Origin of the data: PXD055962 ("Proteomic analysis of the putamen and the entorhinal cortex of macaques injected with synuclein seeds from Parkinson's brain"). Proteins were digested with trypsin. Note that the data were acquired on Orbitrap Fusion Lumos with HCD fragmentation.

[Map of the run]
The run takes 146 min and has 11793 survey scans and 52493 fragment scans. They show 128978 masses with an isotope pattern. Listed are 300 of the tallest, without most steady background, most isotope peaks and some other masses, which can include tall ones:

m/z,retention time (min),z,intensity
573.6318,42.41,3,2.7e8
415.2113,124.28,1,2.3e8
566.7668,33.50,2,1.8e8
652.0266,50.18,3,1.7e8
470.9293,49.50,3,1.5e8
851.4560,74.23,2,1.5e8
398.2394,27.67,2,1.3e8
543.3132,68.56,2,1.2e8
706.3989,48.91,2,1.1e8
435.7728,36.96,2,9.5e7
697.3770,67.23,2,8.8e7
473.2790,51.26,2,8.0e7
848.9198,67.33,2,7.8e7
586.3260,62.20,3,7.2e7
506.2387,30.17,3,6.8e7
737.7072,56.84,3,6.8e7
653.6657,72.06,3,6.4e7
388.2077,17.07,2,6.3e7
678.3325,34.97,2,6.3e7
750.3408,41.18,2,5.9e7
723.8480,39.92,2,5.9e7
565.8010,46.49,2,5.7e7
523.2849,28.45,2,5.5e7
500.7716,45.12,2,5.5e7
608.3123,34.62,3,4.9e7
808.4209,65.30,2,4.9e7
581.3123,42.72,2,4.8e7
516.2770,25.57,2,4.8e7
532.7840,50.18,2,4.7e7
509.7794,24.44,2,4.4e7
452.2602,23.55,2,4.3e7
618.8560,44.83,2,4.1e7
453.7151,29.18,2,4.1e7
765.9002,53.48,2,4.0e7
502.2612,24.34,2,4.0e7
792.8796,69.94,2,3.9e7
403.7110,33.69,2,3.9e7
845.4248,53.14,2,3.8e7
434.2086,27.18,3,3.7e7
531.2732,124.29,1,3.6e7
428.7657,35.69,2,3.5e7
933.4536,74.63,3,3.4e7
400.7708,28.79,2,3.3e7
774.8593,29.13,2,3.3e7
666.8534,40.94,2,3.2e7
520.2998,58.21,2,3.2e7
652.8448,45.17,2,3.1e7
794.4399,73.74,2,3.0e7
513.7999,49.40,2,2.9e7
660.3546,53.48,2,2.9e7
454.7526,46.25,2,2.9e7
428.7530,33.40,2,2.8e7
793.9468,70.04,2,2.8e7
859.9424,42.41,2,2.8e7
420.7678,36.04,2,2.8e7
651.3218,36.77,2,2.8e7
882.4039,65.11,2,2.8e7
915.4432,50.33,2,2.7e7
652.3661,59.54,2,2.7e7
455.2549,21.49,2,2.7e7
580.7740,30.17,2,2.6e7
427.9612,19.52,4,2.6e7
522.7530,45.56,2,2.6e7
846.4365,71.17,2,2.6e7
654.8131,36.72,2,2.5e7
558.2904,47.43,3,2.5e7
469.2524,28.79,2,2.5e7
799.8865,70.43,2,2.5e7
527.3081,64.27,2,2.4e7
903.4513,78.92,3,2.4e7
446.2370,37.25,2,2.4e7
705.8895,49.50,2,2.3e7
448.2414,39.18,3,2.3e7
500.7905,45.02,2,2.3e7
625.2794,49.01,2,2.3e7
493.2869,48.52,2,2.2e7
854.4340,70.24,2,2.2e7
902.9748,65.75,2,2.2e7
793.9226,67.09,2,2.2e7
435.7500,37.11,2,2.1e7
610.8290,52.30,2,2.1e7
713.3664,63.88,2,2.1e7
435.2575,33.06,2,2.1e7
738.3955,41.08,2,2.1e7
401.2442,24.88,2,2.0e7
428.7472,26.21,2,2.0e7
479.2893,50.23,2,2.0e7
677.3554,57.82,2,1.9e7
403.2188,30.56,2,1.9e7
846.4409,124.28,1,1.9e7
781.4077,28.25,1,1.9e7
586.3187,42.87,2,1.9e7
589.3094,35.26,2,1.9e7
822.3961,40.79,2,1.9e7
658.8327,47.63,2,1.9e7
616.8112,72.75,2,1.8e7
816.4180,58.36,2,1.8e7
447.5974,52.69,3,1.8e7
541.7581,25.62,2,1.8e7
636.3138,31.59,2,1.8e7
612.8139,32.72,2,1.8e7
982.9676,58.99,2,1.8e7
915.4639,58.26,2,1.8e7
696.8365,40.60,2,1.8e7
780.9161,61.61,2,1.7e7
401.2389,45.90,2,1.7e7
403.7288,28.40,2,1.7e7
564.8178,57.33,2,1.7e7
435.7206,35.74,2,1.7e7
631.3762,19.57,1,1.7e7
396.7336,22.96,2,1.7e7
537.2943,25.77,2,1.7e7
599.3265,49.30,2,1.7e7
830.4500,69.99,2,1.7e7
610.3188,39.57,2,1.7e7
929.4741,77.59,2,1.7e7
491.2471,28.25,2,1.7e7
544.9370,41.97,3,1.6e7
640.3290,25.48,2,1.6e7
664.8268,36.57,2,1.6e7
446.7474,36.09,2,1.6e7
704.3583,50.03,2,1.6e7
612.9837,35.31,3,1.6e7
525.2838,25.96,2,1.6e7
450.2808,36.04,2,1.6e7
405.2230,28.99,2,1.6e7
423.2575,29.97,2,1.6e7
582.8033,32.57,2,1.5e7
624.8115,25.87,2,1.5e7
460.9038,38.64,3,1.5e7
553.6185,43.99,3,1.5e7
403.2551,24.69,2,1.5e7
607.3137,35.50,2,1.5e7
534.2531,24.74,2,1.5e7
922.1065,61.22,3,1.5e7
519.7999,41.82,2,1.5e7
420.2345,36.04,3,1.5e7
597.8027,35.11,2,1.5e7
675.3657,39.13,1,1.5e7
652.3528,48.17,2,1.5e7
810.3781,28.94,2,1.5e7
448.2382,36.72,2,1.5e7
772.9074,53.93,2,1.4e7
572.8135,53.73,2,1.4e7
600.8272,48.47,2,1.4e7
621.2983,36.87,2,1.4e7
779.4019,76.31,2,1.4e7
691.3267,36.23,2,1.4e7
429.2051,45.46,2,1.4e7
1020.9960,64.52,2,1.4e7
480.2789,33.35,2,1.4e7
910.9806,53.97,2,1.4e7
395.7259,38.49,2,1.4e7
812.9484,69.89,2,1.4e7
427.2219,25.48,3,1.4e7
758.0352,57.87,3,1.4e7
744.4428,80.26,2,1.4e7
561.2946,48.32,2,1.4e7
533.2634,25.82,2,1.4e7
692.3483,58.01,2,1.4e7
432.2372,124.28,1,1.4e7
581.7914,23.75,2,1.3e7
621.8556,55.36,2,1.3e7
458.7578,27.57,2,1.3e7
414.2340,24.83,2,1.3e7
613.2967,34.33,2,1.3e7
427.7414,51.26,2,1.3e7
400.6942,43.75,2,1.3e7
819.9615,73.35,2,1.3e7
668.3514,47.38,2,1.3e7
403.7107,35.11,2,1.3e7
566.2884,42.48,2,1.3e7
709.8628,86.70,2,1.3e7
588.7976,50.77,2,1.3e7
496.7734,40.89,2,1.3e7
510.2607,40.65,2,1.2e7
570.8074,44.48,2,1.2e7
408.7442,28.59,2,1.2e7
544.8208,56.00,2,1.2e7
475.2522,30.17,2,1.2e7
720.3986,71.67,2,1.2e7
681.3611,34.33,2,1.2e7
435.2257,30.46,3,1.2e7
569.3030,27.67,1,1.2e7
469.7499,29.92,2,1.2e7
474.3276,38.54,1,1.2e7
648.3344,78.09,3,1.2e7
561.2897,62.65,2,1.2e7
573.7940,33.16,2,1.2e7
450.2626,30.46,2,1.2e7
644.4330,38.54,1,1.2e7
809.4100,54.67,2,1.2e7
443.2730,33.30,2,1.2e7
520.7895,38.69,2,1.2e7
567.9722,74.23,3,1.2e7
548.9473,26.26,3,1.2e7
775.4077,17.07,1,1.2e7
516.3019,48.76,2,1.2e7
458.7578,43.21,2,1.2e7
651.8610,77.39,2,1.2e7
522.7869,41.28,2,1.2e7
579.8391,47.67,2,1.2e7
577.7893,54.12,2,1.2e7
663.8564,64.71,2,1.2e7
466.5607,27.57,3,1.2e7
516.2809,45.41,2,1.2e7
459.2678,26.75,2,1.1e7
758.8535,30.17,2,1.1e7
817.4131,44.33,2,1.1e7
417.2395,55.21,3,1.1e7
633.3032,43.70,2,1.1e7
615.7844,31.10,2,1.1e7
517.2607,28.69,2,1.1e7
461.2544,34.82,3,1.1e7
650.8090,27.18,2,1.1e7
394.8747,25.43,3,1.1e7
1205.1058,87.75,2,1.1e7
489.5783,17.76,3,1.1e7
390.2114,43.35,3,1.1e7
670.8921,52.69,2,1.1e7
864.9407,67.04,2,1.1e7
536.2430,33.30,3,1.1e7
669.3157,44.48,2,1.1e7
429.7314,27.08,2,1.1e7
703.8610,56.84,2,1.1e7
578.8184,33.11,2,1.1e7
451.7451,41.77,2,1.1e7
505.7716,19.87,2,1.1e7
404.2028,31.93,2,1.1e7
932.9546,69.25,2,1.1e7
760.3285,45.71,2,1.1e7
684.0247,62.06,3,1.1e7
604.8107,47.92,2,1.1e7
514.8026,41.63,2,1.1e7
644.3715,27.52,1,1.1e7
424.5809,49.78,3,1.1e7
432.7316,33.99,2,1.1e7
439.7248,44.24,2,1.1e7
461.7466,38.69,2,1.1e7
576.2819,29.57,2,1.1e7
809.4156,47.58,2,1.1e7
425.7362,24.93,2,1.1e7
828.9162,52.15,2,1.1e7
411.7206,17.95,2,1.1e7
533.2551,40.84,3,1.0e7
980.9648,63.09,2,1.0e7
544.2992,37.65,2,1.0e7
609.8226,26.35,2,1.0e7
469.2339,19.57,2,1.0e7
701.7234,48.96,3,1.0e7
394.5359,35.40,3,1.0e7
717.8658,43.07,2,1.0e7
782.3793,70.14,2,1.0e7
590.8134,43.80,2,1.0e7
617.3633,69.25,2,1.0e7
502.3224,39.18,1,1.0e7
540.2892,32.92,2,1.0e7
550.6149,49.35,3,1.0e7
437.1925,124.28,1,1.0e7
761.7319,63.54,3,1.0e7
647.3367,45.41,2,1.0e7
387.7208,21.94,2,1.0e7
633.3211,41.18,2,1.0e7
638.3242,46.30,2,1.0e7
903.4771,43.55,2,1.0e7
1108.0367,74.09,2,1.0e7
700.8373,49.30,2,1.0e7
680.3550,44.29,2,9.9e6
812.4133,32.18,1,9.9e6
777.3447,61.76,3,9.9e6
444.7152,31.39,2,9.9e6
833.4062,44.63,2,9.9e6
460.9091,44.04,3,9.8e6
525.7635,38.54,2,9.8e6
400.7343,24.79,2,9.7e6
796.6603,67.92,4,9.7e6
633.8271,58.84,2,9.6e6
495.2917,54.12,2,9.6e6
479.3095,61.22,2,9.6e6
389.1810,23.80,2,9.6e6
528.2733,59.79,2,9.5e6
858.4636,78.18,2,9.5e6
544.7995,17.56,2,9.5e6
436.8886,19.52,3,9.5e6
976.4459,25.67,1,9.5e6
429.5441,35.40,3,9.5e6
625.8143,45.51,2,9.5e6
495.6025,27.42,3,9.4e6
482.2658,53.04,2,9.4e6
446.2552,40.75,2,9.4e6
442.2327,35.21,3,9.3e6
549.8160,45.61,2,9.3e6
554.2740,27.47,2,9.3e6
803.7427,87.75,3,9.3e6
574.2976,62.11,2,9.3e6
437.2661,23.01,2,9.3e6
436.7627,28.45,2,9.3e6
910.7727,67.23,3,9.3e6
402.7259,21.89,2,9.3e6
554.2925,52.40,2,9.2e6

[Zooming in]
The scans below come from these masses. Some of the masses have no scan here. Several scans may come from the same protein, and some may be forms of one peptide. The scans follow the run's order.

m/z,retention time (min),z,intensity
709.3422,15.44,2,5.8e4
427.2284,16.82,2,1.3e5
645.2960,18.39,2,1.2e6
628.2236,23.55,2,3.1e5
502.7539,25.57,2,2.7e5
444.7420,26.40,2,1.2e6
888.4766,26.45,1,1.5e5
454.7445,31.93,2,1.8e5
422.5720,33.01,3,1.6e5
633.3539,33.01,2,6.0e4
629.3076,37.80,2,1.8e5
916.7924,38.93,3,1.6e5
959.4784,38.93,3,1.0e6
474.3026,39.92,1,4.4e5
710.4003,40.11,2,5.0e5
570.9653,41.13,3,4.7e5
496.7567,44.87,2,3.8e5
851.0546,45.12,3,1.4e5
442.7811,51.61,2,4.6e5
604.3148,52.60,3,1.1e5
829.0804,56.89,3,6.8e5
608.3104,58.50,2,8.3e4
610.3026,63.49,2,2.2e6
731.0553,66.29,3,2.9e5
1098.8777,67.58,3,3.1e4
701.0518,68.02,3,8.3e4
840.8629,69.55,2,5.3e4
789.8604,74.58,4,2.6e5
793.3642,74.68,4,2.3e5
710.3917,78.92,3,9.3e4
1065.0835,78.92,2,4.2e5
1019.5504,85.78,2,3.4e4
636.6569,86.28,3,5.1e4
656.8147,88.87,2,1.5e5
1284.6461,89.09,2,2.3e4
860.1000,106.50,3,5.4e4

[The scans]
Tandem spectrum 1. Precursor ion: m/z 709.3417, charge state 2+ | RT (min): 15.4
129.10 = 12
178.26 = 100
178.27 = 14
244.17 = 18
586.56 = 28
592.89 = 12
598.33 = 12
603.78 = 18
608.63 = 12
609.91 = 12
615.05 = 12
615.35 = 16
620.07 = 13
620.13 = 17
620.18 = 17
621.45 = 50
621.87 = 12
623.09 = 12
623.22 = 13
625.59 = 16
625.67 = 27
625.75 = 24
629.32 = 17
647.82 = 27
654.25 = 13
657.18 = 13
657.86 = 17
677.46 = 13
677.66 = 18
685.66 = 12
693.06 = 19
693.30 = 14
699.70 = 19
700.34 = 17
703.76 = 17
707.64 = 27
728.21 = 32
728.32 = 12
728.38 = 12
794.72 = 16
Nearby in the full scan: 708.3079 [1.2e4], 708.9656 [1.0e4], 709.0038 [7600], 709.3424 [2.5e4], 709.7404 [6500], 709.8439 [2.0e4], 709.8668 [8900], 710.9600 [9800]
Matches:
1. KAEGAATEEEGTPK, 0.60
From: Brain abundant membrane attached signal protein 1 (BASP1, A0A8I5N2B8, Papio anubis), if the peptide is right
Assigned peaks:
129.10	y(1)-H2O
244.17	y(2)
629.32	b(7)
700.34	p-H2O(2+)

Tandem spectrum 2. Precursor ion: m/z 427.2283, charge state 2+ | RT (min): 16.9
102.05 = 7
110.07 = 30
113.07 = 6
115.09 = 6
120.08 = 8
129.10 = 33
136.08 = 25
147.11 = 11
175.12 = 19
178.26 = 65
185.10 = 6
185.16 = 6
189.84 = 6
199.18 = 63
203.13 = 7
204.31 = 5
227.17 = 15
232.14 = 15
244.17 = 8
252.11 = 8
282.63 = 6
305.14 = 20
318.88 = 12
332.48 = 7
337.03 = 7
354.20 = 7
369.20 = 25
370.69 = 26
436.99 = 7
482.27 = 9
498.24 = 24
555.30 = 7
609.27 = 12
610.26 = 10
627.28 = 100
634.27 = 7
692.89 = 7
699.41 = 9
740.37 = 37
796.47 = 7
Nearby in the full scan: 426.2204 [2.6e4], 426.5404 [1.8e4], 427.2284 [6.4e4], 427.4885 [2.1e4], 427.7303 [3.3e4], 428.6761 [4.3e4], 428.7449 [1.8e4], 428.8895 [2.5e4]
Matches:
1. LLEEHGR, 0.99
From: Multifunctional fusion protein (ALDH4A1, A0A2I3MQP5, Papio anubis)
Assigned peaks:
102.05	immonium E
110.07	immonium H
175.12	y(1)
199.18	a(2)
227.17	b(2)
232.14	y(2)
305.14	y(5)-H2O(2+)
369.20	y(3)
370.69	y(6)(2+)
498.24	y(4)
609.27	y(5)-H2O
610.26	y(5)-NH3
627.28	y(5)
740.37	y(6)

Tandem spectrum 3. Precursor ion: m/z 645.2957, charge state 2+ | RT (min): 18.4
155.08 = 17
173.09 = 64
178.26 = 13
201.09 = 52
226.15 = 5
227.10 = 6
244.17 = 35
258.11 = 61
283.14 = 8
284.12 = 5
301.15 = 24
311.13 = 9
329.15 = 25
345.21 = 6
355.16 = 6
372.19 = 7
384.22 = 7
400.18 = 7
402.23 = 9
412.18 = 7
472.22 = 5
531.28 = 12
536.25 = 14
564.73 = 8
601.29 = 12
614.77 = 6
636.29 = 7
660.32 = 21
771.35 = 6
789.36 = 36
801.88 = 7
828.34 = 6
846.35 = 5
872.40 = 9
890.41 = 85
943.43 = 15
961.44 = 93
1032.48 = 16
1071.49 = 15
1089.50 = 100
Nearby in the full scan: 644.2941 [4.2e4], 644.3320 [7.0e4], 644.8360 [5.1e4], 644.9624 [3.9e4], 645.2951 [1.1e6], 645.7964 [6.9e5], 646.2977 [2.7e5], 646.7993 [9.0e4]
Matches:
1. AEGAATEEEGTPK, 0.99
From: Brain abundant membrane attached signal protein 1 (BASP1, A0A8I5N2B8, Papio anubis)
Assigned peaks:
173.09	a(2)
201.09	b(2)
226.15	y(2)-H2O
244.17	y(2)
258.11	b(3)
301.15	a(4)
311.13	b(4)-H2O
329.15	b(4)
345.21	y(3)
372.19	a(5)
384.22	y(4)-H2O
400.18	b(5)
402.23	y(4)
472.22	y(9)-H2O(2+)
531.28	y(5)
536.25	y(11)-H2O(2+)
636.29	p-H2O(2+)
660.32	y(6)
771.35	y(7)-H2O
789.36	y(7)
872.40	y(8)-H2O
890.41	y(8)
943.43	y(9)-H2O
961.44	y(9)
1032.48	y(10)
1071.49	y(11)-H2O
1089.50	y(11)

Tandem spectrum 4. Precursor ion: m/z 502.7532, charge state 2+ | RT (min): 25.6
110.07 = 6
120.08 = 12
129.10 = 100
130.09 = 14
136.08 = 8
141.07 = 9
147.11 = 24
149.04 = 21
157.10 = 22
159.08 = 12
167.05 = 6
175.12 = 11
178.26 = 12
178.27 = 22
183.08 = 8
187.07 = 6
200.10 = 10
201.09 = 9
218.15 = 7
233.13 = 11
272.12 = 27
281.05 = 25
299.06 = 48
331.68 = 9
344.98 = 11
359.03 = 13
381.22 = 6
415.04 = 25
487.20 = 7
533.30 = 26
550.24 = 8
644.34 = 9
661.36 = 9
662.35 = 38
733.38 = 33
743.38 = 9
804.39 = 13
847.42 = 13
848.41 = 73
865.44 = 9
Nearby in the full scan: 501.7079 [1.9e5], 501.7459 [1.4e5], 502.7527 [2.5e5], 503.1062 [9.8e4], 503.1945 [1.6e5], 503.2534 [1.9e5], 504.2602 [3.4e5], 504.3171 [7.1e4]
Matches:
1. GVDAQ[+0.9840]GTLSR, 0.99
From: Myelin basic protein (MBP, A0A8I5NVH2, Papio anubis)
Assigned peaks:
129.10	a(2)
141.07	int(GT-H2O)
157.10	b(2)
159.08	int(GT)
175.12	y(1)
187.07	int(DA)
201.09	int(AQ[+0.9840])
272.12	b(3)
331.68	y(6)(2+)
533.30	y(5)
644.34	y(6)-H2O
662.35	y(6)
733.38	y(7)
848.41	y(8)

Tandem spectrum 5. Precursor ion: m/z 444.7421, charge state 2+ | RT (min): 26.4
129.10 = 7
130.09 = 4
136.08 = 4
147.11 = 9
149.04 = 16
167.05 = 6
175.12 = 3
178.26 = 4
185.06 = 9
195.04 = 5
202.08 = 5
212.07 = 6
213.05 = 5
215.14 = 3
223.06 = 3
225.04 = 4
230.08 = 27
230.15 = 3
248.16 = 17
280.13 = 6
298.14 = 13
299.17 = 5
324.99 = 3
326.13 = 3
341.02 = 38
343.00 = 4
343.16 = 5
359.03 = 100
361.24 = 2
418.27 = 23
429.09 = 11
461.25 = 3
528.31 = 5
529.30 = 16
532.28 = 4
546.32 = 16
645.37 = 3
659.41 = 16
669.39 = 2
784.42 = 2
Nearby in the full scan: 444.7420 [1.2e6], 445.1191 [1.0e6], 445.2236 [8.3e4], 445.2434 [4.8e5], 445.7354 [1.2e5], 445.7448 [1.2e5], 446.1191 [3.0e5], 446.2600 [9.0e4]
Matches:
1. DNIQGITK, 0.90
Assigned peaks:
129.10	y(1)-H2O
130.09	y(1)-NH3
147.11	y(1)
202.08	a(2)
212.07	b(2)-H2O
213.05	b(2)-NH3
230.08	b(2)
230.15	y(2)-H2O
248.16	y(2)
299.17	int(IQG)
326.13	b(3)-NH3
343.16	b(3)
361.24	y(3)
418.27	y(4)
528.31	y(5)-H2O
529.30	y(5)-NH3
546.32	y(5)
659.41	y(6)

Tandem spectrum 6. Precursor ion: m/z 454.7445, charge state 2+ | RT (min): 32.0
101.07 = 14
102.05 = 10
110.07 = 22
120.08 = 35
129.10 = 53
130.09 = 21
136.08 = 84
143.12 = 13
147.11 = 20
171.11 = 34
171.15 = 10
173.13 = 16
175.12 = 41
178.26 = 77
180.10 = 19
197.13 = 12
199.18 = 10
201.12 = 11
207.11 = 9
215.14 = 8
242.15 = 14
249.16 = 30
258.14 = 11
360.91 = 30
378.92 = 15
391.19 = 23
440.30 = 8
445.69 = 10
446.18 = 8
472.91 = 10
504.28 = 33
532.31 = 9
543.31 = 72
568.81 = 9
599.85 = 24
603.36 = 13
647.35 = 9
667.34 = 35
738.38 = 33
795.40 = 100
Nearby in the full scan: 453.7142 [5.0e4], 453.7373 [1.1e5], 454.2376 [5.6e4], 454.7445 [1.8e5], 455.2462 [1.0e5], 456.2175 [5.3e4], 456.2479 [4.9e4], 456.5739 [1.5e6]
Matches:
1. IGAYLSER, 0.99
From: Protein EFR3 homolog B (EFR3B, A0A096NYD0, Papio anubis)
Assigned peaks:
102.05	immonium E
136.08	immonium Y
143.12	a(2)
171.11	b(2)
173.13	int(LS-CO)
175.12	y(1)
201.12	int(LS)
242.15	b(3)
391.19	y(3)
504.28	y(4)
667.34	y(5)
738.38	y(6)
795.40	y(7)

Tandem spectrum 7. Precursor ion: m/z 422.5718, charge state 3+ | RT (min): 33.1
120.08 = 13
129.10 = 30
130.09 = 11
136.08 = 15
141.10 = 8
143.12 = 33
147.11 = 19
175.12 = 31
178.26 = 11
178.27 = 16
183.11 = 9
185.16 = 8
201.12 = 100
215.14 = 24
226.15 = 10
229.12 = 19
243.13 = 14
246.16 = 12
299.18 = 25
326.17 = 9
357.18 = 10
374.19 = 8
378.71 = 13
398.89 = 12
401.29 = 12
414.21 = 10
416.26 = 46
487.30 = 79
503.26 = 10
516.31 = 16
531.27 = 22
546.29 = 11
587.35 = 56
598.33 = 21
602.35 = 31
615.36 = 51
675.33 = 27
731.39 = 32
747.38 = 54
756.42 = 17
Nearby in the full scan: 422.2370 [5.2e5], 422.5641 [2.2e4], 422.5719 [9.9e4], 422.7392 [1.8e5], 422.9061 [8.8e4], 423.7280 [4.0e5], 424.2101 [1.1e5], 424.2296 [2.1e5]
Matches:
1. APEVLPKPQMR, 0.90
From: Cytochrome c oxidase subunit 6C (COX6C, A0A2I3LZ64, Papio anubis)
Assigned peaks:
141.10	a(2)
175.12	y(1)
378.71	y(6)(2+)
398.89	y(10)(3+)
531.27	y(4)
756.42	y(6)

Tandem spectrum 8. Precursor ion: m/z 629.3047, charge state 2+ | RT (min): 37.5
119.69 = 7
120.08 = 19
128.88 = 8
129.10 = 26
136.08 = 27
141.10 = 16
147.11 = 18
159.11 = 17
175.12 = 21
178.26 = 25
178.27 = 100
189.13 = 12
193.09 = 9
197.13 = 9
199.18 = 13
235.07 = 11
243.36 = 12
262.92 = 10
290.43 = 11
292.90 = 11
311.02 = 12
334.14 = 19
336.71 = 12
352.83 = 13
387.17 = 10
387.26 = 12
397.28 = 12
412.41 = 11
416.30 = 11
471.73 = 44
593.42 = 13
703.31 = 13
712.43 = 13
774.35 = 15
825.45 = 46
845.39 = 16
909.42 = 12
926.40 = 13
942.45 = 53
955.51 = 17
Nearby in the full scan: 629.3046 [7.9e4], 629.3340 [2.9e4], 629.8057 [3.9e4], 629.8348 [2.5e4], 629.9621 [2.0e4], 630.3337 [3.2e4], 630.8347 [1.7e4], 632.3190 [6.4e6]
Matches:
1. APFPAAC[+71.0371]EAPGR, 0.35
From: Protein bassoon (A0A096NDF4, Papio anubis), if the peptide is right
Assigned peaks:
120.08	immonium F
141.10	a(2)
175.12	y(1)
471.73	y(9)(2+)
703.31	y(6)
774.35	y(7)
845.39	y(8)
942.45	y(9)

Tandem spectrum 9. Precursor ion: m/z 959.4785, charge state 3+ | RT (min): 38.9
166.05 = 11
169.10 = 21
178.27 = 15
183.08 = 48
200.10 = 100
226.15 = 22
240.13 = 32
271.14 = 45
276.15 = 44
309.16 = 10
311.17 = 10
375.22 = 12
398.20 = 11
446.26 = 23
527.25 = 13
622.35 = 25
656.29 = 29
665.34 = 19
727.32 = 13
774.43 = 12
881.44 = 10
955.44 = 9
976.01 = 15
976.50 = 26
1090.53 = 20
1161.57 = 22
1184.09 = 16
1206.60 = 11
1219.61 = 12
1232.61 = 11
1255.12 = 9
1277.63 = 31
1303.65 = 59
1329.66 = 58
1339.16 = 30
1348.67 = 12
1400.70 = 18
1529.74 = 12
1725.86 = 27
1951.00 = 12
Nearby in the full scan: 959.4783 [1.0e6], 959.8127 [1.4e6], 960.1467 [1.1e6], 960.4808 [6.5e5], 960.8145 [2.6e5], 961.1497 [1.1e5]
Matches:
1. AQAPAASAEEPKPVEAPAANSDQTVAVKE, 0.99
From: Brain abundant membrane attached signal protein 1 (BASP1, A0A8I5N2B8, Papio anubis)
Assigned peaks:
169.10	int(AP)
183.08	b(2)-NH3
200.10	b(2)
226.15	int(PK)
240.13	int(APA)
271.14	b(3)
276.15	y(2)
311.17	int(APAA)
375.22	y(3)
398.20	int(PAASA)
446.26	y(4)
527.25	int(PAASAE)
622.35	int(PKPVEA)
665.34	y(13)(2+)
774.43	y(7)
976.01	y(19)(2+)
976.50	y(19)(2+) iso1
1090.53	y(10)
1161.57	y(11)
1184.09	y(23)(2+)
1219.61	y(24)(2+)
1232.61	y(12)
1255.12	y(25)(2+)
1303.65	y(26)(2+)
1329.66	y(13)
1339.16	y(27)(2+)
1400.70	y(14)
1529.74	y(15)
1725.86	y(17)
1951.00	y(19)

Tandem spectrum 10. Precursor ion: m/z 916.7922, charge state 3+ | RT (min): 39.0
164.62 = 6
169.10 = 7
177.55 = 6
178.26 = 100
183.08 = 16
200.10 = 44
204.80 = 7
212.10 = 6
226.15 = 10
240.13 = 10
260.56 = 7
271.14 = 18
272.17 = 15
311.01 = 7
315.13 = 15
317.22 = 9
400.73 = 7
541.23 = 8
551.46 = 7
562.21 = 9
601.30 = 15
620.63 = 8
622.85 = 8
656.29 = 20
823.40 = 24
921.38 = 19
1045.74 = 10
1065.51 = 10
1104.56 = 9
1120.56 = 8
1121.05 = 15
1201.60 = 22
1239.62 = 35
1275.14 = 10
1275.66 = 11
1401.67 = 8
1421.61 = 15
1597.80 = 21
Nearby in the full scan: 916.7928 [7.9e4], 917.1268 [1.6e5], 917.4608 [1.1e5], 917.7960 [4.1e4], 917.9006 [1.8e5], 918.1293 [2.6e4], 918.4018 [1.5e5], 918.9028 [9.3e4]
Against scan 9, this peptide measures about 128.06 Da lighter. Shared peaks include that scan's b(2) and b(3). Shifted by that mass, divided by the ion's charge: that scan's y(12) to 1104.56 (y(11) here), y(13) to 1201.60 (y(12) here), y(13)(2+) to 601.30 (y(12)(2+) here), y(15) to 1401.67 (y(14) here), y(17) to 1597.80 (y(16) here).
Matches:
1. AQAPAASAEEPKPVEAPAAN[+0.9840]SDQTVAVK, 0.65
2. AQAPAASAEEPKPVEAPAANSDQ[+0.9840]TVAVK, 0.10
The doubt is over which residue is modified.
From: Brain abundant membrane attached signal protein 1 (BASP1, A0A8I5N2B8, Papio anubis), if the peptide is right
Assigned peaks for the leading candidate:
183.08	b(2)-NH3
200.10	b(2)
240.13	int(APA)
271.14	b(3)
317.22	y(3)
601.30	y(12)(2+)
1104.56	y(11)
1201.60	y(12)
1239.62	y(25)(2+)
1275.14	y(26)(2+)
1401.67	y(14)
1597.80	y(16)

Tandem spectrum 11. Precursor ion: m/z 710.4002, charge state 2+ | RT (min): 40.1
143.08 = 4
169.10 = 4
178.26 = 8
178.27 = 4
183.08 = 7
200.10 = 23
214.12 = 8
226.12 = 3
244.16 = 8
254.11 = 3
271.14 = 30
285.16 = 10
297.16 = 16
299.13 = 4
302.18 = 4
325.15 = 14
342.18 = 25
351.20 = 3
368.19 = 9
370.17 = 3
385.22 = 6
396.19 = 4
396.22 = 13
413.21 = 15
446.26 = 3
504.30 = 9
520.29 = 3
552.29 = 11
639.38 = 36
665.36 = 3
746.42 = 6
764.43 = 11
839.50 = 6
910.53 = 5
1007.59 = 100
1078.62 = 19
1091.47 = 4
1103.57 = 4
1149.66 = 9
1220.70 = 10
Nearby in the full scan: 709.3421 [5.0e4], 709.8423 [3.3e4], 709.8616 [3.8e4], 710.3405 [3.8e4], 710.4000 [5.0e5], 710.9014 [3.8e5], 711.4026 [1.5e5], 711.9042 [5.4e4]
Matches:
1. AQAAAPASIPAQVPK, 0.99
From: 60S ribosomal protein L29 (A0A096NPY8, Papio anubis)
Assigned peaks:
143.08	int(AA)
169.10	int(AP)
183.08	b(2)-NH3
200.10	b(2)
214.12	int(AAA)
244.16	y(2)
254.11	b(3)-NH3
271.14	b(3)
297.16	int(PAQ)
325.15	b(4)-NH3
342.18	b(4)
385.22	a(5)
396.19	b(5)-NH3
396.22	int(PAQV)
413.21	b(5)
504.30	y(10)(2+)
639.38	y(6)
839.50	y(8)
910.53	y(9)
1007.59	y(10)
1078.62	y(11)
1149.66	y(12)
1220.70	y(13)

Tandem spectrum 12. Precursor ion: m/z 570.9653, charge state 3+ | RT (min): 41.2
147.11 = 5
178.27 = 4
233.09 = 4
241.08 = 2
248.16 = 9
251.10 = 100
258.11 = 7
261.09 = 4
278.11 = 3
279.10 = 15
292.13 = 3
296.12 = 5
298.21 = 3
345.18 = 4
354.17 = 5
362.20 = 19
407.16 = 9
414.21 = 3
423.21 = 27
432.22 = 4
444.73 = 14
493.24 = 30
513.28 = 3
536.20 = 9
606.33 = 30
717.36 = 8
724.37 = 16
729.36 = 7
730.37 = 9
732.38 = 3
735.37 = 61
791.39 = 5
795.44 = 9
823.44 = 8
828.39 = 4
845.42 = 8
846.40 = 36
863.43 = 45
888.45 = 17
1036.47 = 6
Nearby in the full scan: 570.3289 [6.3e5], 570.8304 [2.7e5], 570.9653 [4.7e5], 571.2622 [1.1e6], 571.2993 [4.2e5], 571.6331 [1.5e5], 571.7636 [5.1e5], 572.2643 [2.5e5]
Matches:
1. RAEGVGPGVPGEVEMVK, 0.90
From: Mitogen-activated protein kinase (MAPK3, A0A096NHR1, Papio anubis)
Assigned peaks:
147.11	y(1)
414.21	b(4)
444.73	y(8)(2+)
513.28	b(5)
724.37	b(8)
791.39	y(7)
795.44	a(9)
823.44	b(9)
888.45	y(8)
Probable co-eluting peptide: DYQELMNTK (2+), giving y(2) 248.16, b(2) 279.10, y(3) 362.20, b(3) 407.16, y(4) 493.24, b(4) 536.20, y(5) 606.33, y(6) 735.37, y(7) 863.43

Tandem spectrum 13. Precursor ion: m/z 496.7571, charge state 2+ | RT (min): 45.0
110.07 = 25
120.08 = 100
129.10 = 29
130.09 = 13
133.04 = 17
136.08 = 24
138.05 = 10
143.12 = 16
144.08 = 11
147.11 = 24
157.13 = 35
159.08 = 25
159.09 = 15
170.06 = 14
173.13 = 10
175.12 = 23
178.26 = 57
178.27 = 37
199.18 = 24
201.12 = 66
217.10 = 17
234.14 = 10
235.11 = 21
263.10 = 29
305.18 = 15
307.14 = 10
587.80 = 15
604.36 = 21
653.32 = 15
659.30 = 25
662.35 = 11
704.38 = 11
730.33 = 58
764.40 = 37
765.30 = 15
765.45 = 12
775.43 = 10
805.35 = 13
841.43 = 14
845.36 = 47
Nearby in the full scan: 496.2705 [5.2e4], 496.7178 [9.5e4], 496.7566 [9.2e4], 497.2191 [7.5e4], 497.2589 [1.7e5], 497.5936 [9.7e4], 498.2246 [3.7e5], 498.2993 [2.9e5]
Matches:
1. DLC[+57.0215]SIVASK, 0.99
From: Ribonuclease inhibitor (RNH1, A0A096N7M0, Papio anubis)
Assigned peaks:
129.10	y(1)-H2O
130.09	y(1)-NH3
133.04	immonium C(cam)
147.11	y(1)
201.12	a(2)
234.14	y(2)
305.18	y(3)
604.36	y(6)
764.40	y(7)

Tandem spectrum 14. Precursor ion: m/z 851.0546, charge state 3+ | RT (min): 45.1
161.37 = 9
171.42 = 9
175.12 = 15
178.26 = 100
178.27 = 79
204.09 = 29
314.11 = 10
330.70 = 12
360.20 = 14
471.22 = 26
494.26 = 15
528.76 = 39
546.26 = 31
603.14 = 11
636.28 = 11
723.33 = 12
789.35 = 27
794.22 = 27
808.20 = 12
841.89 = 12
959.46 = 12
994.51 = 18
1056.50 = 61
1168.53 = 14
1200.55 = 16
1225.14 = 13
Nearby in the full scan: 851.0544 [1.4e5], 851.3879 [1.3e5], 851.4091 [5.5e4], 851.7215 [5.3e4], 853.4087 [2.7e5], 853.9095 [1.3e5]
Matches:
1. LQSTEFSPSGSETGSPGLQN[+0.9840]GEGQR, 0.90
From: Dematin (DMTN, A0A2I3N387, Papio anubis)
Assigned peaks:
175.12	y(1)
360.20	y(3)
471.22	y(9)-H2O(2+)
528.76	y(10)(2+)
546.26	y(5)
789.35	y(7)
959.46	y(9)
1056.50	y(10)
1200.55	y(12)

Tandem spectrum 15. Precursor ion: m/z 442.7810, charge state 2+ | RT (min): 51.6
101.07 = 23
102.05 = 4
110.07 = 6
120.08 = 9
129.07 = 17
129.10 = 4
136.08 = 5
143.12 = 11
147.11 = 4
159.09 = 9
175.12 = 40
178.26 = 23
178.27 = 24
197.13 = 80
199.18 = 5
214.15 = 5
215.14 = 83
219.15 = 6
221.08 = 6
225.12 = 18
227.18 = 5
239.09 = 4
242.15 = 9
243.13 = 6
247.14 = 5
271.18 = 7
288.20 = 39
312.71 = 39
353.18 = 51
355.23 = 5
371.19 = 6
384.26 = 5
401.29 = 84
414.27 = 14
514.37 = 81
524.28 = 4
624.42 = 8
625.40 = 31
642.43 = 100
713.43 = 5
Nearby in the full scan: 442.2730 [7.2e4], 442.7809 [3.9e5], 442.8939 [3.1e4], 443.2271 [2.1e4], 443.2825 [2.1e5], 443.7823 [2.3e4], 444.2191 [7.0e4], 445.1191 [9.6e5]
Matches:
1. EIQILLR, 0.99
From: Mitogen-activated protein kinase (MAPK3, A0A096NHR1, Papio anubis)
Assigned peaks:
101.07	immonium Q
102.05	a(1)
175.12	y(1)
199.18	int(IL-CO)
214.15	int(IQ-CO)
215.14	a(2)
225.12	b(2)-H2O
227.18	int(IL)
242.15	int(IQ)
243.13	b(2)
271.18	y(2)-NH3
288.20	y(2)
353.18	b(3)-H2O
355.23	int(IQI)
371.19	b(3)
384.26	y(3)-NH3
401.29	y(3)
514.37	y(4)
625.40	y(5)-NH3
642.43	y(5)

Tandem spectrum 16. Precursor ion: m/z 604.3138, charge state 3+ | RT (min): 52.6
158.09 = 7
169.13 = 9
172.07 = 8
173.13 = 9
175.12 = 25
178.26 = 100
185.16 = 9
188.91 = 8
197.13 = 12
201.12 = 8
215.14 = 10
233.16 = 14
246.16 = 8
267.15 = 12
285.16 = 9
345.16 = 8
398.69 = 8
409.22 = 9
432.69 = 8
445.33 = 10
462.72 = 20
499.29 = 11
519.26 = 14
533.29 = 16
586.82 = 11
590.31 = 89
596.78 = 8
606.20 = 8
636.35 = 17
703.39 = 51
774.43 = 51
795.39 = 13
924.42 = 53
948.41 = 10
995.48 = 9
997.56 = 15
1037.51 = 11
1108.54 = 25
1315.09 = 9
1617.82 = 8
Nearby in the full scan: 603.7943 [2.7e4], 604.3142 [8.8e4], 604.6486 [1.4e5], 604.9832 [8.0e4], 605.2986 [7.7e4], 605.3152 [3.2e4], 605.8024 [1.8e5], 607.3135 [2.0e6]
Matches:
1. LMVHEGQELALGC[+71.0371]LAR, 0.75
From: Immunoglobulin superfamily member 8 (IGSF8, A0A8I5MYZ5, Papio anubis), if the peptide is right
Assigned peaks:
158.09	y(1)-NH3
175.12	y(1)
246.16	y(2)
267.15	y(4)(2+)
345.16	int(LGC[+71.0371])
462.72	b(8)(2+)
519.26	b(9)(2+)
533.29	y(4)
590.31	y(5)
703.39	y(6)
774.43	y(7)
795.39	b(7)
924.42	b(8)
1037.51	b(9)
1108.54	b(10)

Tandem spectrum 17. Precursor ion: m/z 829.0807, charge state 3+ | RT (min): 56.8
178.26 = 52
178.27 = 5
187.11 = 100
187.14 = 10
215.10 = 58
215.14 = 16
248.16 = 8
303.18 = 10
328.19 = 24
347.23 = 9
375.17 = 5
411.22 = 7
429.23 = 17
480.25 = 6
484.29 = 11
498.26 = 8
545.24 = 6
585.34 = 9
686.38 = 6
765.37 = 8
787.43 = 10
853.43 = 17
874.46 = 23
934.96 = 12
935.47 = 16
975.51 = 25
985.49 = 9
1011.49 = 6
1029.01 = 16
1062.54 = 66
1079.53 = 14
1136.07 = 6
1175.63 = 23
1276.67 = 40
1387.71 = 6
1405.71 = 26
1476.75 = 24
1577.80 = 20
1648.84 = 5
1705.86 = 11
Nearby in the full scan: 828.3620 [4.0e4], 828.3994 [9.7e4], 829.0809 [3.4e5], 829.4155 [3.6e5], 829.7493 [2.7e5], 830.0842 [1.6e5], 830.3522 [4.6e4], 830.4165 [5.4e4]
Matches:
1. DVLTSTYGATAETLSTSTTTHVTK, 0.99
From: Erythrocyte membrane protein band 4.1 like 1 (EPB41L1, A0A2I3M5V1, Papio anubis)
Assigned peaks:
187.11	a(2)
187.14	int(LT-CO)
215.10	b(2)
215.14	int(LT)
248.16	y(2)
328.19	b(3)
347.23	y(3)
411.22	b(4)-H2O
429.23	b(4)
484.29	y(4)
498.26	b(5)-H2O
585.34	y(5)
686.38	y(6)
787.43	y(7)
853.43	y(17)(2+)
874.46	y(8)
934.96	y(18)(2+)
935.47	y(18)(2+) iso1
975.51	y(9)
985.49	y(19)(2+)
1029.01	y(20)(2+)
1062.54	y(10)
1079.53	y(21)(2+)
1136.07	y(22)(2+)
1175.63	y(11)
1276.67	y(12)
1387.71	y(13)-H2O
1405.71	y(13)
1476.75	y(14)
1577.80	y(15)
1648.84	y(16)
1705.86	y(17)

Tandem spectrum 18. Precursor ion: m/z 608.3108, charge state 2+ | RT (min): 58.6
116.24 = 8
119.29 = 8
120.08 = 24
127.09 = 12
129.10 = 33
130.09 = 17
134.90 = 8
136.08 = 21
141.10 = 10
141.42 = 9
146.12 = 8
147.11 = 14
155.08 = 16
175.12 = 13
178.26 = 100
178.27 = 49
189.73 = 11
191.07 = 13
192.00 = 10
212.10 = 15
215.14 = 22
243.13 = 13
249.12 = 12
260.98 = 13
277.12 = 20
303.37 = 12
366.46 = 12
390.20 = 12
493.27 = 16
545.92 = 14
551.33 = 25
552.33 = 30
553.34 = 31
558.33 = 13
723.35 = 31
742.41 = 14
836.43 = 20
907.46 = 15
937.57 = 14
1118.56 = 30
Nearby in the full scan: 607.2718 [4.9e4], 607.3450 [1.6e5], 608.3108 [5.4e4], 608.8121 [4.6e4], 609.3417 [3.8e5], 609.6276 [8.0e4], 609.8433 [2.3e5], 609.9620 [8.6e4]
Matches: no peptide assigned

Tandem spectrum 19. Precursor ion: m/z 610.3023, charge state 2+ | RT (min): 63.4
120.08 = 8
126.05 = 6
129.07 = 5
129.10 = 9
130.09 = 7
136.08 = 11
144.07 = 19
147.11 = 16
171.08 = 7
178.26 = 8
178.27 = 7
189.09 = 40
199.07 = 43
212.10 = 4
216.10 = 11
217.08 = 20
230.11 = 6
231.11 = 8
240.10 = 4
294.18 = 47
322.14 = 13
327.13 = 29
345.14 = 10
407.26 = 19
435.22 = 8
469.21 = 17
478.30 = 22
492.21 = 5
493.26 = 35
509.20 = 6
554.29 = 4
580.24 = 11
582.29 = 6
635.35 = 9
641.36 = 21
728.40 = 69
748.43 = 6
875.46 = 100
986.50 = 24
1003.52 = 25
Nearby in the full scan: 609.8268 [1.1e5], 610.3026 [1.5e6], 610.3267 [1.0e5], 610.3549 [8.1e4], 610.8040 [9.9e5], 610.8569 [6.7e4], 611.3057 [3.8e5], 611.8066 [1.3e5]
Matches:
1. DTQFSYAIFK, 0.99
From: Immunoglobulin superfamily member 8 (IGSF8, A0A8I5MYZ5, Papio anubis)
Assigned peaks:
120.08	immonium F
129.10	y(1)-H2O
130.09	y(1)-NH3
136.08	immonium Y
147.11	y(1)
189.09	a(2)
199.07	b(2)-H2O
212.10	int(TQ-H2O)
217.08	b(2)
230.11	int(TQ)
294.18	y(2)
322.14	int(SYA)
327.13	b(3)-H2O
345.14	b(3)
407.26	y(3)
435.22	int(SYAI)
469.21	int(FSYA)
478.30	y(4)
492.21	b(4)
493.26	y(8)-H2O(2+)
641.36	y(5)
728.40	y(6)
875.46	y(7)
986.50	y(8)-NH3
1003.52	y(8)

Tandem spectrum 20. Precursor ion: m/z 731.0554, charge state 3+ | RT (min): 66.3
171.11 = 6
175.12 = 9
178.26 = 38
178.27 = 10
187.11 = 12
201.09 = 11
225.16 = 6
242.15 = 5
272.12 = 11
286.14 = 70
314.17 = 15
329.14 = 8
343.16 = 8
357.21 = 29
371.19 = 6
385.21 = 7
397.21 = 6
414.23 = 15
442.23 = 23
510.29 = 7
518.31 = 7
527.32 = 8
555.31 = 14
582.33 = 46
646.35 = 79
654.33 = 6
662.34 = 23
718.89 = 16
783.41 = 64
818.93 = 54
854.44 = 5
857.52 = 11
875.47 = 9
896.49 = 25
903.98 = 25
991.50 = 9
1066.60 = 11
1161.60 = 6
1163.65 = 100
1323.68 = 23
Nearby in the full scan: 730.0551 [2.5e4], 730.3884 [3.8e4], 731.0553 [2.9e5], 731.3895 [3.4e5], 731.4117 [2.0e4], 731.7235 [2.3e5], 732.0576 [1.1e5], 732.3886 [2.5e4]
Matches:
1. LGDVGIAELC[+57.0215]PGLLHPSSSLR, 0.99
From: Ribonuclease inhibitor (RNH1, A0A096N7M0, Papio anubis)
Assigned peaks:
171.11	b(2)
175.12	y(1)
201.09	int(AE)
242.15	int(GIA)
272.12	int(GDV)
286.14	b(3)
314.17	int(IAE)
329.14	int(GDVG)
357.21	a(4)
371.19	int(GIAE)
385.21	b(4)
414.23	a(5)
442.23	b(5)
518.31	int(PGLLH)
527.32	a(6)
555.31	b(6)
582.33	y(11)(2+)
646.35	y(6)
662.34	y(12)(2+)
718.89	y(13)(2+)
783.41	y(7)
818.93	y(15)(2+)
875.47	y(16)(2+)
896.49	y(8)
903.98	y(17)(2+)
1066.60	y(10)
1163.65	y(11)
1323.68	y(12)

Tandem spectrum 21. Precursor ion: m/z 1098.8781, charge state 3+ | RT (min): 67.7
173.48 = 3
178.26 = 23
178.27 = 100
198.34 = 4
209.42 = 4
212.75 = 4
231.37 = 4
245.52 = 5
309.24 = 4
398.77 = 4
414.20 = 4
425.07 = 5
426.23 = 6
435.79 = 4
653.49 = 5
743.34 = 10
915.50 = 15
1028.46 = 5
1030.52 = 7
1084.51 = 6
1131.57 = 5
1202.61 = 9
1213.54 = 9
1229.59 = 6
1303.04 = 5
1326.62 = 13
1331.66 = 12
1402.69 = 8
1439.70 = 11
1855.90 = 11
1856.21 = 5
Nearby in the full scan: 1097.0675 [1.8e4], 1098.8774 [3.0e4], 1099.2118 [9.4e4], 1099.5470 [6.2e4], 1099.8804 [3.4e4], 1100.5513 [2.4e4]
Matches:
1. LPHNATTGYEELLPEGGLAEATDGSGALQGGLR, 0.90
From: Protein bassoon (A0A096NDF4, Papio anubis)
Assigned peaks:
915.50	y(10)
1030.52	y(11)
1084.51	b(10)
1131.57	y(12)
1202.61	y(13)
1213.54	b(11)
1326.62	b(12)
1331.66	y(14)
1402.69	y(15)
1439.70	b(13)
1855.90	y(20)

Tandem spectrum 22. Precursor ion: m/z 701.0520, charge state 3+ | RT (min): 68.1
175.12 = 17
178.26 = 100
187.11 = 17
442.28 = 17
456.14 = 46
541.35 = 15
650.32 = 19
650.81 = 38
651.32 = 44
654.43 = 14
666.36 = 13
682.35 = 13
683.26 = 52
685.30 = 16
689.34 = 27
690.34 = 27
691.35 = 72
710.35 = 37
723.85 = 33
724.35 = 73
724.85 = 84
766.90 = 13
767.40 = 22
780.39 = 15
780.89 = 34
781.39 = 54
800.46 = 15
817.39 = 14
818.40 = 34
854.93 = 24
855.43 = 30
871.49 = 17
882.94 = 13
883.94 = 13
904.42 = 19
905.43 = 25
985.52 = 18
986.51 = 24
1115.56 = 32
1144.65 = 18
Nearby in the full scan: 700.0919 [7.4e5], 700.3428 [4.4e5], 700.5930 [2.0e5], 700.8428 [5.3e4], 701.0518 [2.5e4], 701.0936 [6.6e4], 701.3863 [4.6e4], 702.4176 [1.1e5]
Matches:
1. YGSSLLHTYAGPSLLVLGPR, 0.60
From: Unconventional myosin-XVIIIa (MYO18A, A0A2I3N0S5, Papio anubis), if the peptide is right
Assigned peaks:
175.12	y(1)
442.28	y(4)
541.35	y(5)
654.43	y(6)
780.89	b(15)(2+)
781.39	b(15)(2+) iso1

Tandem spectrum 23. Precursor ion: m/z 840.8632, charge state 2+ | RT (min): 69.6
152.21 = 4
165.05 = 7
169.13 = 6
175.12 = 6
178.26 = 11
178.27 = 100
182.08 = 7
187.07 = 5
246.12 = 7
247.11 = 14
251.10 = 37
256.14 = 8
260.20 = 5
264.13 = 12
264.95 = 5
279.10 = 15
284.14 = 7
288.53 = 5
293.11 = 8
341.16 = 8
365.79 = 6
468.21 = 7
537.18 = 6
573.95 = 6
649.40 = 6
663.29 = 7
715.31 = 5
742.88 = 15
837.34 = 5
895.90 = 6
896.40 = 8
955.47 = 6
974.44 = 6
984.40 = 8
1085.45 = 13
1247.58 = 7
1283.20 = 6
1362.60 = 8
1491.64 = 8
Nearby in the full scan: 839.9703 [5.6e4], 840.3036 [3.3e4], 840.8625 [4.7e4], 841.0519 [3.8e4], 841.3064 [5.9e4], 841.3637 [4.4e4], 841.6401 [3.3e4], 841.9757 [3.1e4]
Matches:
1. DYFGLTFC[+71.0371]DADSQK, 0.40
From: Erythrocyte membrane protein band 4.1 like 1 (EPB41L1, A0A2I3M5V1, Papio anubis), if the peptide is right
Assigned peaks:
251.10	a(2)
279.10	b(2)
663.29	y(6)
837.34	y(7)
984.40	y(8)
1085.45	y(9)

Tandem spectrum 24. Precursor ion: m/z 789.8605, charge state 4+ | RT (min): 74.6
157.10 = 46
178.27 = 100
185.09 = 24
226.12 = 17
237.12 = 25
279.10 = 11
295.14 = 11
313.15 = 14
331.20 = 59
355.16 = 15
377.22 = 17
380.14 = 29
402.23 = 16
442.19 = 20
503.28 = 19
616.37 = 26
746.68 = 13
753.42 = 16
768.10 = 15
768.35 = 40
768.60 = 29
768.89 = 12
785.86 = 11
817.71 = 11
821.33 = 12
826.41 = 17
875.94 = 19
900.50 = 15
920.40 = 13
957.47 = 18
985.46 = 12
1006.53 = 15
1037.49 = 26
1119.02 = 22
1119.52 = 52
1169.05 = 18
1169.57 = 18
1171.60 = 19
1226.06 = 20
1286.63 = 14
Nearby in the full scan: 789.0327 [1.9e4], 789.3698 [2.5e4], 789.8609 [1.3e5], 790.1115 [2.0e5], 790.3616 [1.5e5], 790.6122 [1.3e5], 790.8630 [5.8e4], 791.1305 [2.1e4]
Matches:
1. SPQETYDVYC[+57.0215]YVDHLDGDVFHLTAPSK, 0.99
From: Versican core protein (VCAN, A0A2I3M813, Papio anubis)
Assigned peaks:
157.10	a(2)
185.09	b(2)
226.12	int(PQ)
279.10	int(YD)
295.14	b(3)-H2O
313.15	b(3)
331.20	y(3)
355.16	int(PQE)
377.22	y(7)(2+)
380.14	int(TYD)
402.23	y(4)
442.19	b(4)
503.28	y(5)
616.37	y(6)
753.42	y(7)
768.10	y(26)(4+)
768.35	y(26)(4+) iso1
768.60	y(26)(4+) iso2
768.89	y(14)(2+)
817.71	y(21)(3+)
821.33	b(7)
826.41	y(15)(2+)
875.94	y(16)(2+)
900.50	y(8)
920.40	b(8)
957.47	y(17)(2+)
1037.49	y(18)(2+)
1119.02	y(19)(2+)
1119.52	y(19)(2+) iso1
1171.60	y(11)
1226.06	y(21)(2+)
1286.63	y(12)

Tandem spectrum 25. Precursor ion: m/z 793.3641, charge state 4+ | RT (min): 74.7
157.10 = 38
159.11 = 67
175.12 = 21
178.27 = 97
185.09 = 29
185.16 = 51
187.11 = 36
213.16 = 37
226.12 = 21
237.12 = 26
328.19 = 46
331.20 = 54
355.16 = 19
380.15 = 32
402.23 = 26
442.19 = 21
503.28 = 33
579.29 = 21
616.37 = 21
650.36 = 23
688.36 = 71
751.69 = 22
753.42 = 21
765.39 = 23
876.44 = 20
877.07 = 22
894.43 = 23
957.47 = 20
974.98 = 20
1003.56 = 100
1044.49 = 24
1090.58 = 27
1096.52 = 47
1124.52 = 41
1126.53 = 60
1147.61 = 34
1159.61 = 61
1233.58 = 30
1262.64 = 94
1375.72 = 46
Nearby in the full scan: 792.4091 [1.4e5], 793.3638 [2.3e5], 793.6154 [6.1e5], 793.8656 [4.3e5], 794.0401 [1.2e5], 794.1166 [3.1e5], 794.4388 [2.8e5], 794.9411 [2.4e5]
Matches:
1. SPQETYDVYC[+71.0371]YVDHLDGDVFHLTAPSK, 0.40
From: Versican core protein (VCAN, A0A2I3M813, Papio anubis), if the peptide is right
Assigned peaks:
157.10	a(2)
185.09	b(2)
331.20	y(3)
402.23	y(4)
442.19	b(4)
503.28	y(5)
616.37	y(6)
753.42	y(7)
957.47	y(17)(2+)
1044.49	y(18)(2+)

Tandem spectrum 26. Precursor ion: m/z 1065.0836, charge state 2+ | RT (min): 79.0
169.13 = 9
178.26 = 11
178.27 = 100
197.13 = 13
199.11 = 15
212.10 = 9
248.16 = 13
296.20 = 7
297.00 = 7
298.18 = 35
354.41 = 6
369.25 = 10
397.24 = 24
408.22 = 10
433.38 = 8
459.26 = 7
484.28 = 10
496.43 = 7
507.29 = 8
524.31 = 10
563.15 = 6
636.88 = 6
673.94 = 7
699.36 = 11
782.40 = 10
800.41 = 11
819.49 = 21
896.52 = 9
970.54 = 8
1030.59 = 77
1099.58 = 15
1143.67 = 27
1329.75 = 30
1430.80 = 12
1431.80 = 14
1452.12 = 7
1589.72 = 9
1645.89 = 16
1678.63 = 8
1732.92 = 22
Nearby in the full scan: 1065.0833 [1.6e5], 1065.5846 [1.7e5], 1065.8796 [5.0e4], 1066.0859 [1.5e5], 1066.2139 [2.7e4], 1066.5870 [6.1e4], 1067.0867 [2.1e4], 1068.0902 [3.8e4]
Matches:
1. TPVVSSQTWLPNPVVYITK, 0.99
From: NADH dehydrogenase [ubiquinone] 1 beta subcomplex subunit 10 (NDUFB10, A0A096NKY8, Papio anubis)
Assigned peaks:
169.13	int(PV-CO)
197.13	int(PV)
199.11	b(2)
212.10	int(PN)
248.16	y(2)
296.20	int(PVV)
298.18	b(3)
369.25	a(4)
397.24	b(4)
408.22	int(PNPV)
459.26	int(PVVY)
484.28	b(5)
507.29	int(PNPVV)
524.31	y(4)
699.36	b(7)
782.40	b(8)-H2O
800.41	b(8)
819.49	y(7)
1030.59	y(9)
1099.58	b(10)
1143.67	y(10)
1329.75	y(11)
1430.80	y(12)
1431.80	y(12) iso1
1645.89	y(14)
1732.92	y(15)

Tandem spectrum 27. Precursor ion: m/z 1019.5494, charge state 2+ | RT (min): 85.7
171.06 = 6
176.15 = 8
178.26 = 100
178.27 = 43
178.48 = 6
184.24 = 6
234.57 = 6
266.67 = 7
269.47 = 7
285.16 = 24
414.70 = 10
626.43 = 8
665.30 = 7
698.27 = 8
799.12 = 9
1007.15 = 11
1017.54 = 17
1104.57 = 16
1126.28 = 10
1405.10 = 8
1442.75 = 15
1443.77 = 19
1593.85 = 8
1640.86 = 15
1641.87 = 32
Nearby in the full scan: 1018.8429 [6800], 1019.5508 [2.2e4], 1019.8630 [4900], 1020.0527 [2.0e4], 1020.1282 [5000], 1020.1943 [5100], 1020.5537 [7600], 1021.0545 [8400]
Matches:
1. GINLPTPAGLSPGDLDVFVR, 0.90
From: Coiled-coil and C2 domain-containing protein 1A (CC2D1A, A0A0A0MWU4, Papio anubis)
Assigned peaks:
285.16	b(3)
1017.54	y(9)
1104.57	y(10)
1442.75	y(14)
1640.86	y(16)

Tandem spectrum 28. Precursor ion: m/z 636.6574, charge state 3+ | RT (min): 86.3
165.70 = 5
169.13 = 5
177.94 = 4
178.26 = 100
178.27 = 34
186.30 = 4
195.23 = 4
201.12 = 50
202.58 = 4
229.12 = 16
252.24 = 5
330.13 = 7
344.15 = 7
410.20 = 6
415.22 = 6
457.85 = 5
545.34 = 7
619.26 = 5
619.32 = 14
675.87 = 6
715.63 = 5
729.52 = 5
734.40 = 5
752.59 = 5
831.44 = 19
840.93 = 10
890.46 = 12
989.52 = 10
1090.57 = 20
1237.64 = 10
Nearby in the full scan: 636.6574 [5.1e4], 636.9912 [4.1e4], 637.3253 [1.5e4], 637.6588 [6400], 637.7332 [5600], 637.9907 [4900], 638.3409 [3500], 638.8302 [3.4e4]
Matches:
1. DLVDDIFTVTEDEIKR, 0.90
From: Serine racemase (SRR, A0A096P2C1, Papio anubis)
Assigned peaks:
201.12	a(2)
229.12	b(2)
330.13	int(VDD)
344.15	int(DDI)
545.34	y(4)
619.32	y(10)(2+)
675.87	y(11)(2+)
890.46	y(7)
989.52	y(8)
1090.57	y(9)
1237.64	y(10)

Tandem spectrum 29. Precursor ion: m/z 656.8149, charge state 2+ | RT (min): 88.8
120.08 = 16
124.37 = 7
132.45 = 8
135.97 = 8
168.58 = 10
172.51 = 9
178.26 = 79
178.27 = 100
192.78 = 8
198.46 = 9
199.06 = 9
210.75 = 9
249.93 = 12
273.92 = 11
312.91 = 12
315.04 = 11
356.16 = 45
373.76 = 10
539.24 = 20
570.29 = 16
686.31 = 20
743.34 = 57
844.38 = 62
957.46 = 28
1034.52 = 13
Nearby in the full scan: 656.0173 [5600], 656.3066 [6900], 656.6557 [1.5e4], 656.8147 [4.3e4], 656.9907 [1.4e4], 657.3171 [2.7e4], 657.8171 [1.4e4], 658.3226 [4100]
Matches:
1. LEGNRGSSSSYR, 0.60
From: YLP motif-containing protein 1 (YLPM1, A0A2I3MBT3, Papio anubis), if the peptide is right
Assigned peaks:
570.29	b(5)
686.31	y(6)
743.34	y(7)

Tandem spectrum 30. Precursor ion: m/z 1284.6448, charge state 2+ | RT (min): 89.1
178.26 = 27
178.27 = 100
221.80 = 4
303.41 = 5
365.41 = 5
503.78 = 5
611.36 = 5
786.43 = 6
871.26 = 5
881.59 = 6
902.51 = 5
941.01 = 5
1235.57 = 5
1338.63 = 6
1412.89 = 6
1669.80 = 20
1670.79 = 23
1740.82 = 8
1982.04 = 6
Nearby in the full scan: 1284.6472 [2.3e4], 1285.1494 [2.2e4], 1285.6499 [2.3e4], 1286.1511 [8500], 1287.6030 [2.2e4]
Matches:
1. ISFPAIQAAPSFSNSFPQIFQDR, 0.60
From: Tryptophan--tRNA ligase, cytoplasmic (WARS1, A0A096NJR9, Papio anubis), if the peptide is right
Assigned peaks:
611.36	b(6)-H2O
1338.63	y(11)
1669.80	y(14)
1670.79	y(14) iso1
1740.82	y(15)

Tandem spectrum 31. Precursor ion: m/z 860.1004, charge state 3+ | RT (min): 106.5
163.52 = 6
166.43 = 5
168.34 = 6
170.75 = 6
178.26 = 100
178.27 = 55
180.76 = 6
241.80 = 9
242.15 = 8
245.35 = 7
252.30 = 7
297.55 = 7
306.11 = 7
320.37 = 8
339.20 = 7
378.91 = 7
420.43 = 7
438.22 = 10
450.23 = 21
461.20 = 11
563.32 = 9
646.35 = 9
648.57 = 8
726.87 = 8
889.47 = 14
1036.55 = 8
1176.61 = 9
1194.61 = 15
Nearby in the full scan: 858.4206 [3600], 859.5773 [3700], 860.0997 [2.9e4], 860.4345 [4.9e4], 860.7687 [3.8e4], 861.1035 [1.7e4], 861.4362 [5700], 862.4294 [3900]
Matches:
1. [-17.0265]-QPIQITM[+15.9949]PFTDIGTFETVWQVK, 0.60
From: CB1 cannabinoid receptor-interacting protein 1 (CNRIP1, A0A8I5NPT2, Papio anubis), if the peptide is right
Assigned peaks:
339.20	int(PIQ)
450.23	b(4)
461.20	int(PFTD)
563.32	b(5)
646.35	b(6)-H2O
889.47	y(7)
1036.55	y(8)
1176.61	y(10)-H2O
1194.61	y(10)

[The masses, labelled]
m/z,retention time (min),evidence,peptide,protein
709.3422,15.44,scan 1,KAEGAATEEEGTPK (uncertain),"BASP1, if the peptide is right"
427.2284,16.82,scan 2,LLEEHGR,ALDH4A1
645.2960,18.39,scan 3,AEGAATEEEGTPK,BASP1
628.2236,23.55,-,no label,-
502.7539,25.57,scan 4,GVDAQ[+0.9840]GTLSR,MBP
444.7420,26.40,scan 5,DNIQGITK,-
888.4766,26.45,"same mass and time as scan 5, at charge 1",DNIQGITK,-
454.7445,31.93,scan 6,IGAYLSER,EFR3B
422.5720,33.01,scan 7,APEVLPKPQMR,COX6C
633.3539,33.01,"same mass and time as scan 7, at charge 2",APEVLPKPQMR,COX6C
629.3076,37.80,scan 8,APFPAAC[+71.0371]EAPGR (only a guess),"Protein bassoon (A0A096NDF4), if the peptide is right"
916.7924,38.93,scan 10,AQAPAASAEEPKPVEAPAAN[+0.9840]SDQTVAVK (uncertain),"BASP1, if the peptide is right"
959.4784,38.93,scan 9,AQAPAASAEEPKPVEAPAANSDQTVAVKE,BASP1
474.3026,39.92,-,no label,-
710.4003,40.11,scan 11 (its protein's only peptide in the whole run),AQAAAPASIPAQVPK,60S ribosomal protein L29 (A0A096NPY8) (rests on one peptide)
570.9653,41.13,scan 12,RAEGVGPGVPGEVEMVK,MAPK3
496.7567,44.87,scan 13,DLC[+57.0215]SIVASK,RNH1
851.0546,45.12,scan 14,LQSTEFSPSGSETGSPGLQN[+0.9840]GEGQR,DMTN
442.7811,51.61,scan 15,EIQILLR,MAPK3
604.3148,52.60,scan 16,LMVHEGQELALGC[+71.0371]LAR (uncertain),"IGSF8, if the peptide is right"
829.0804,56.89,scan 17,DVLTSTYGATAETLSTSTTTHVTK,EPB41L1
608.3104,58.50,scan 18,no label,-
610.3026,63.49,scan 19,DTQFSYAIFK,IGSF8
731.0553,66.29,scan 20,LGDVGIAELC[+57.0215]PGLLHPSSSLR,RNH1
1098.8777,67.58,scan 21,LPHNATTGYEELLPEGGLAEATDGSGALQGGLR,Protein bassoon (A0A096NDF4)
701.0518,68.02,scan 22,YGSSLLHTYAGPSLLVLGPR (uncertain),"MYO18A, if the peptide is right"
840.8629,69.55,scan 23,DYFGLTFC[+71.0371]DADSQK (only a guess),"EPB41L1, if the peptide is right"
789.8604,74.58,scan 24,SPQETYDVYC[+57.0215]YVDHLDGDVFHLTAPSK,VCAN
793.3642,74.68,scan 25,SPQETYDVYC[+71.0371]YVDHLDGDVFHLTAPSK (only a guess),"VCAN, if the peptide is right"
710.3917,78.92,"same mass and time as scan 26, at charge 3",TPVVSSQTWLPNPVVYITK,NDUFB10
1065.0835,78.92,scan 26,TPVVSSQTWLPNPVVYITK,NDUFB10
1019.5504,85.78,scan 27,GINLPTPAGLSPGDLDVFVR,CC2D1A
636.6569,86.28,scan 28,DLVDDIFTVTEDEIKR,SRR
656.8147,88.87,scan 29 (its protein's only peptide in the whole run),LEGNRGSSSSYR (uncertain),"YLPM1, if the peptide is right (rests on one peptide)"
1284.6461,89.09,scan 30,ISFPAIQAAPSFSNSFPQIFQDR (uncertain),"WARS1, if the peptide is right"
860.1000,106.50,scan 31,[-17.0265]-QPIQITM[+15.9949]PFTDIGTFETVWQVK (uncertain),"CNRIP1, if the peptide is right"

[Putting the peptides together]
- Scans 3 and 9: 2 peptides of Brain abundant membrane attached signal protein 1 (BASP1, A0A8I5N2B8, Papio anubis). These scans cover residues 57-69 and 229-257 of its 257 residues. Scans 1 and 10 may belong here too.
- Scans 12 and 15: 2 peptides of Mitogen-activated protein kinase (MAPK3, A0A096NHR1, Papio anubis). These scans cover residues 16-32 and 88-94 of its 379 residues.
- Scans 13 and 20: 2 peptides of Ribonuclease inhibitor (RNH1, A0A096N7M0, Papio anubis). These scans cover residues 213-221 and 234-254 of its 579 residues.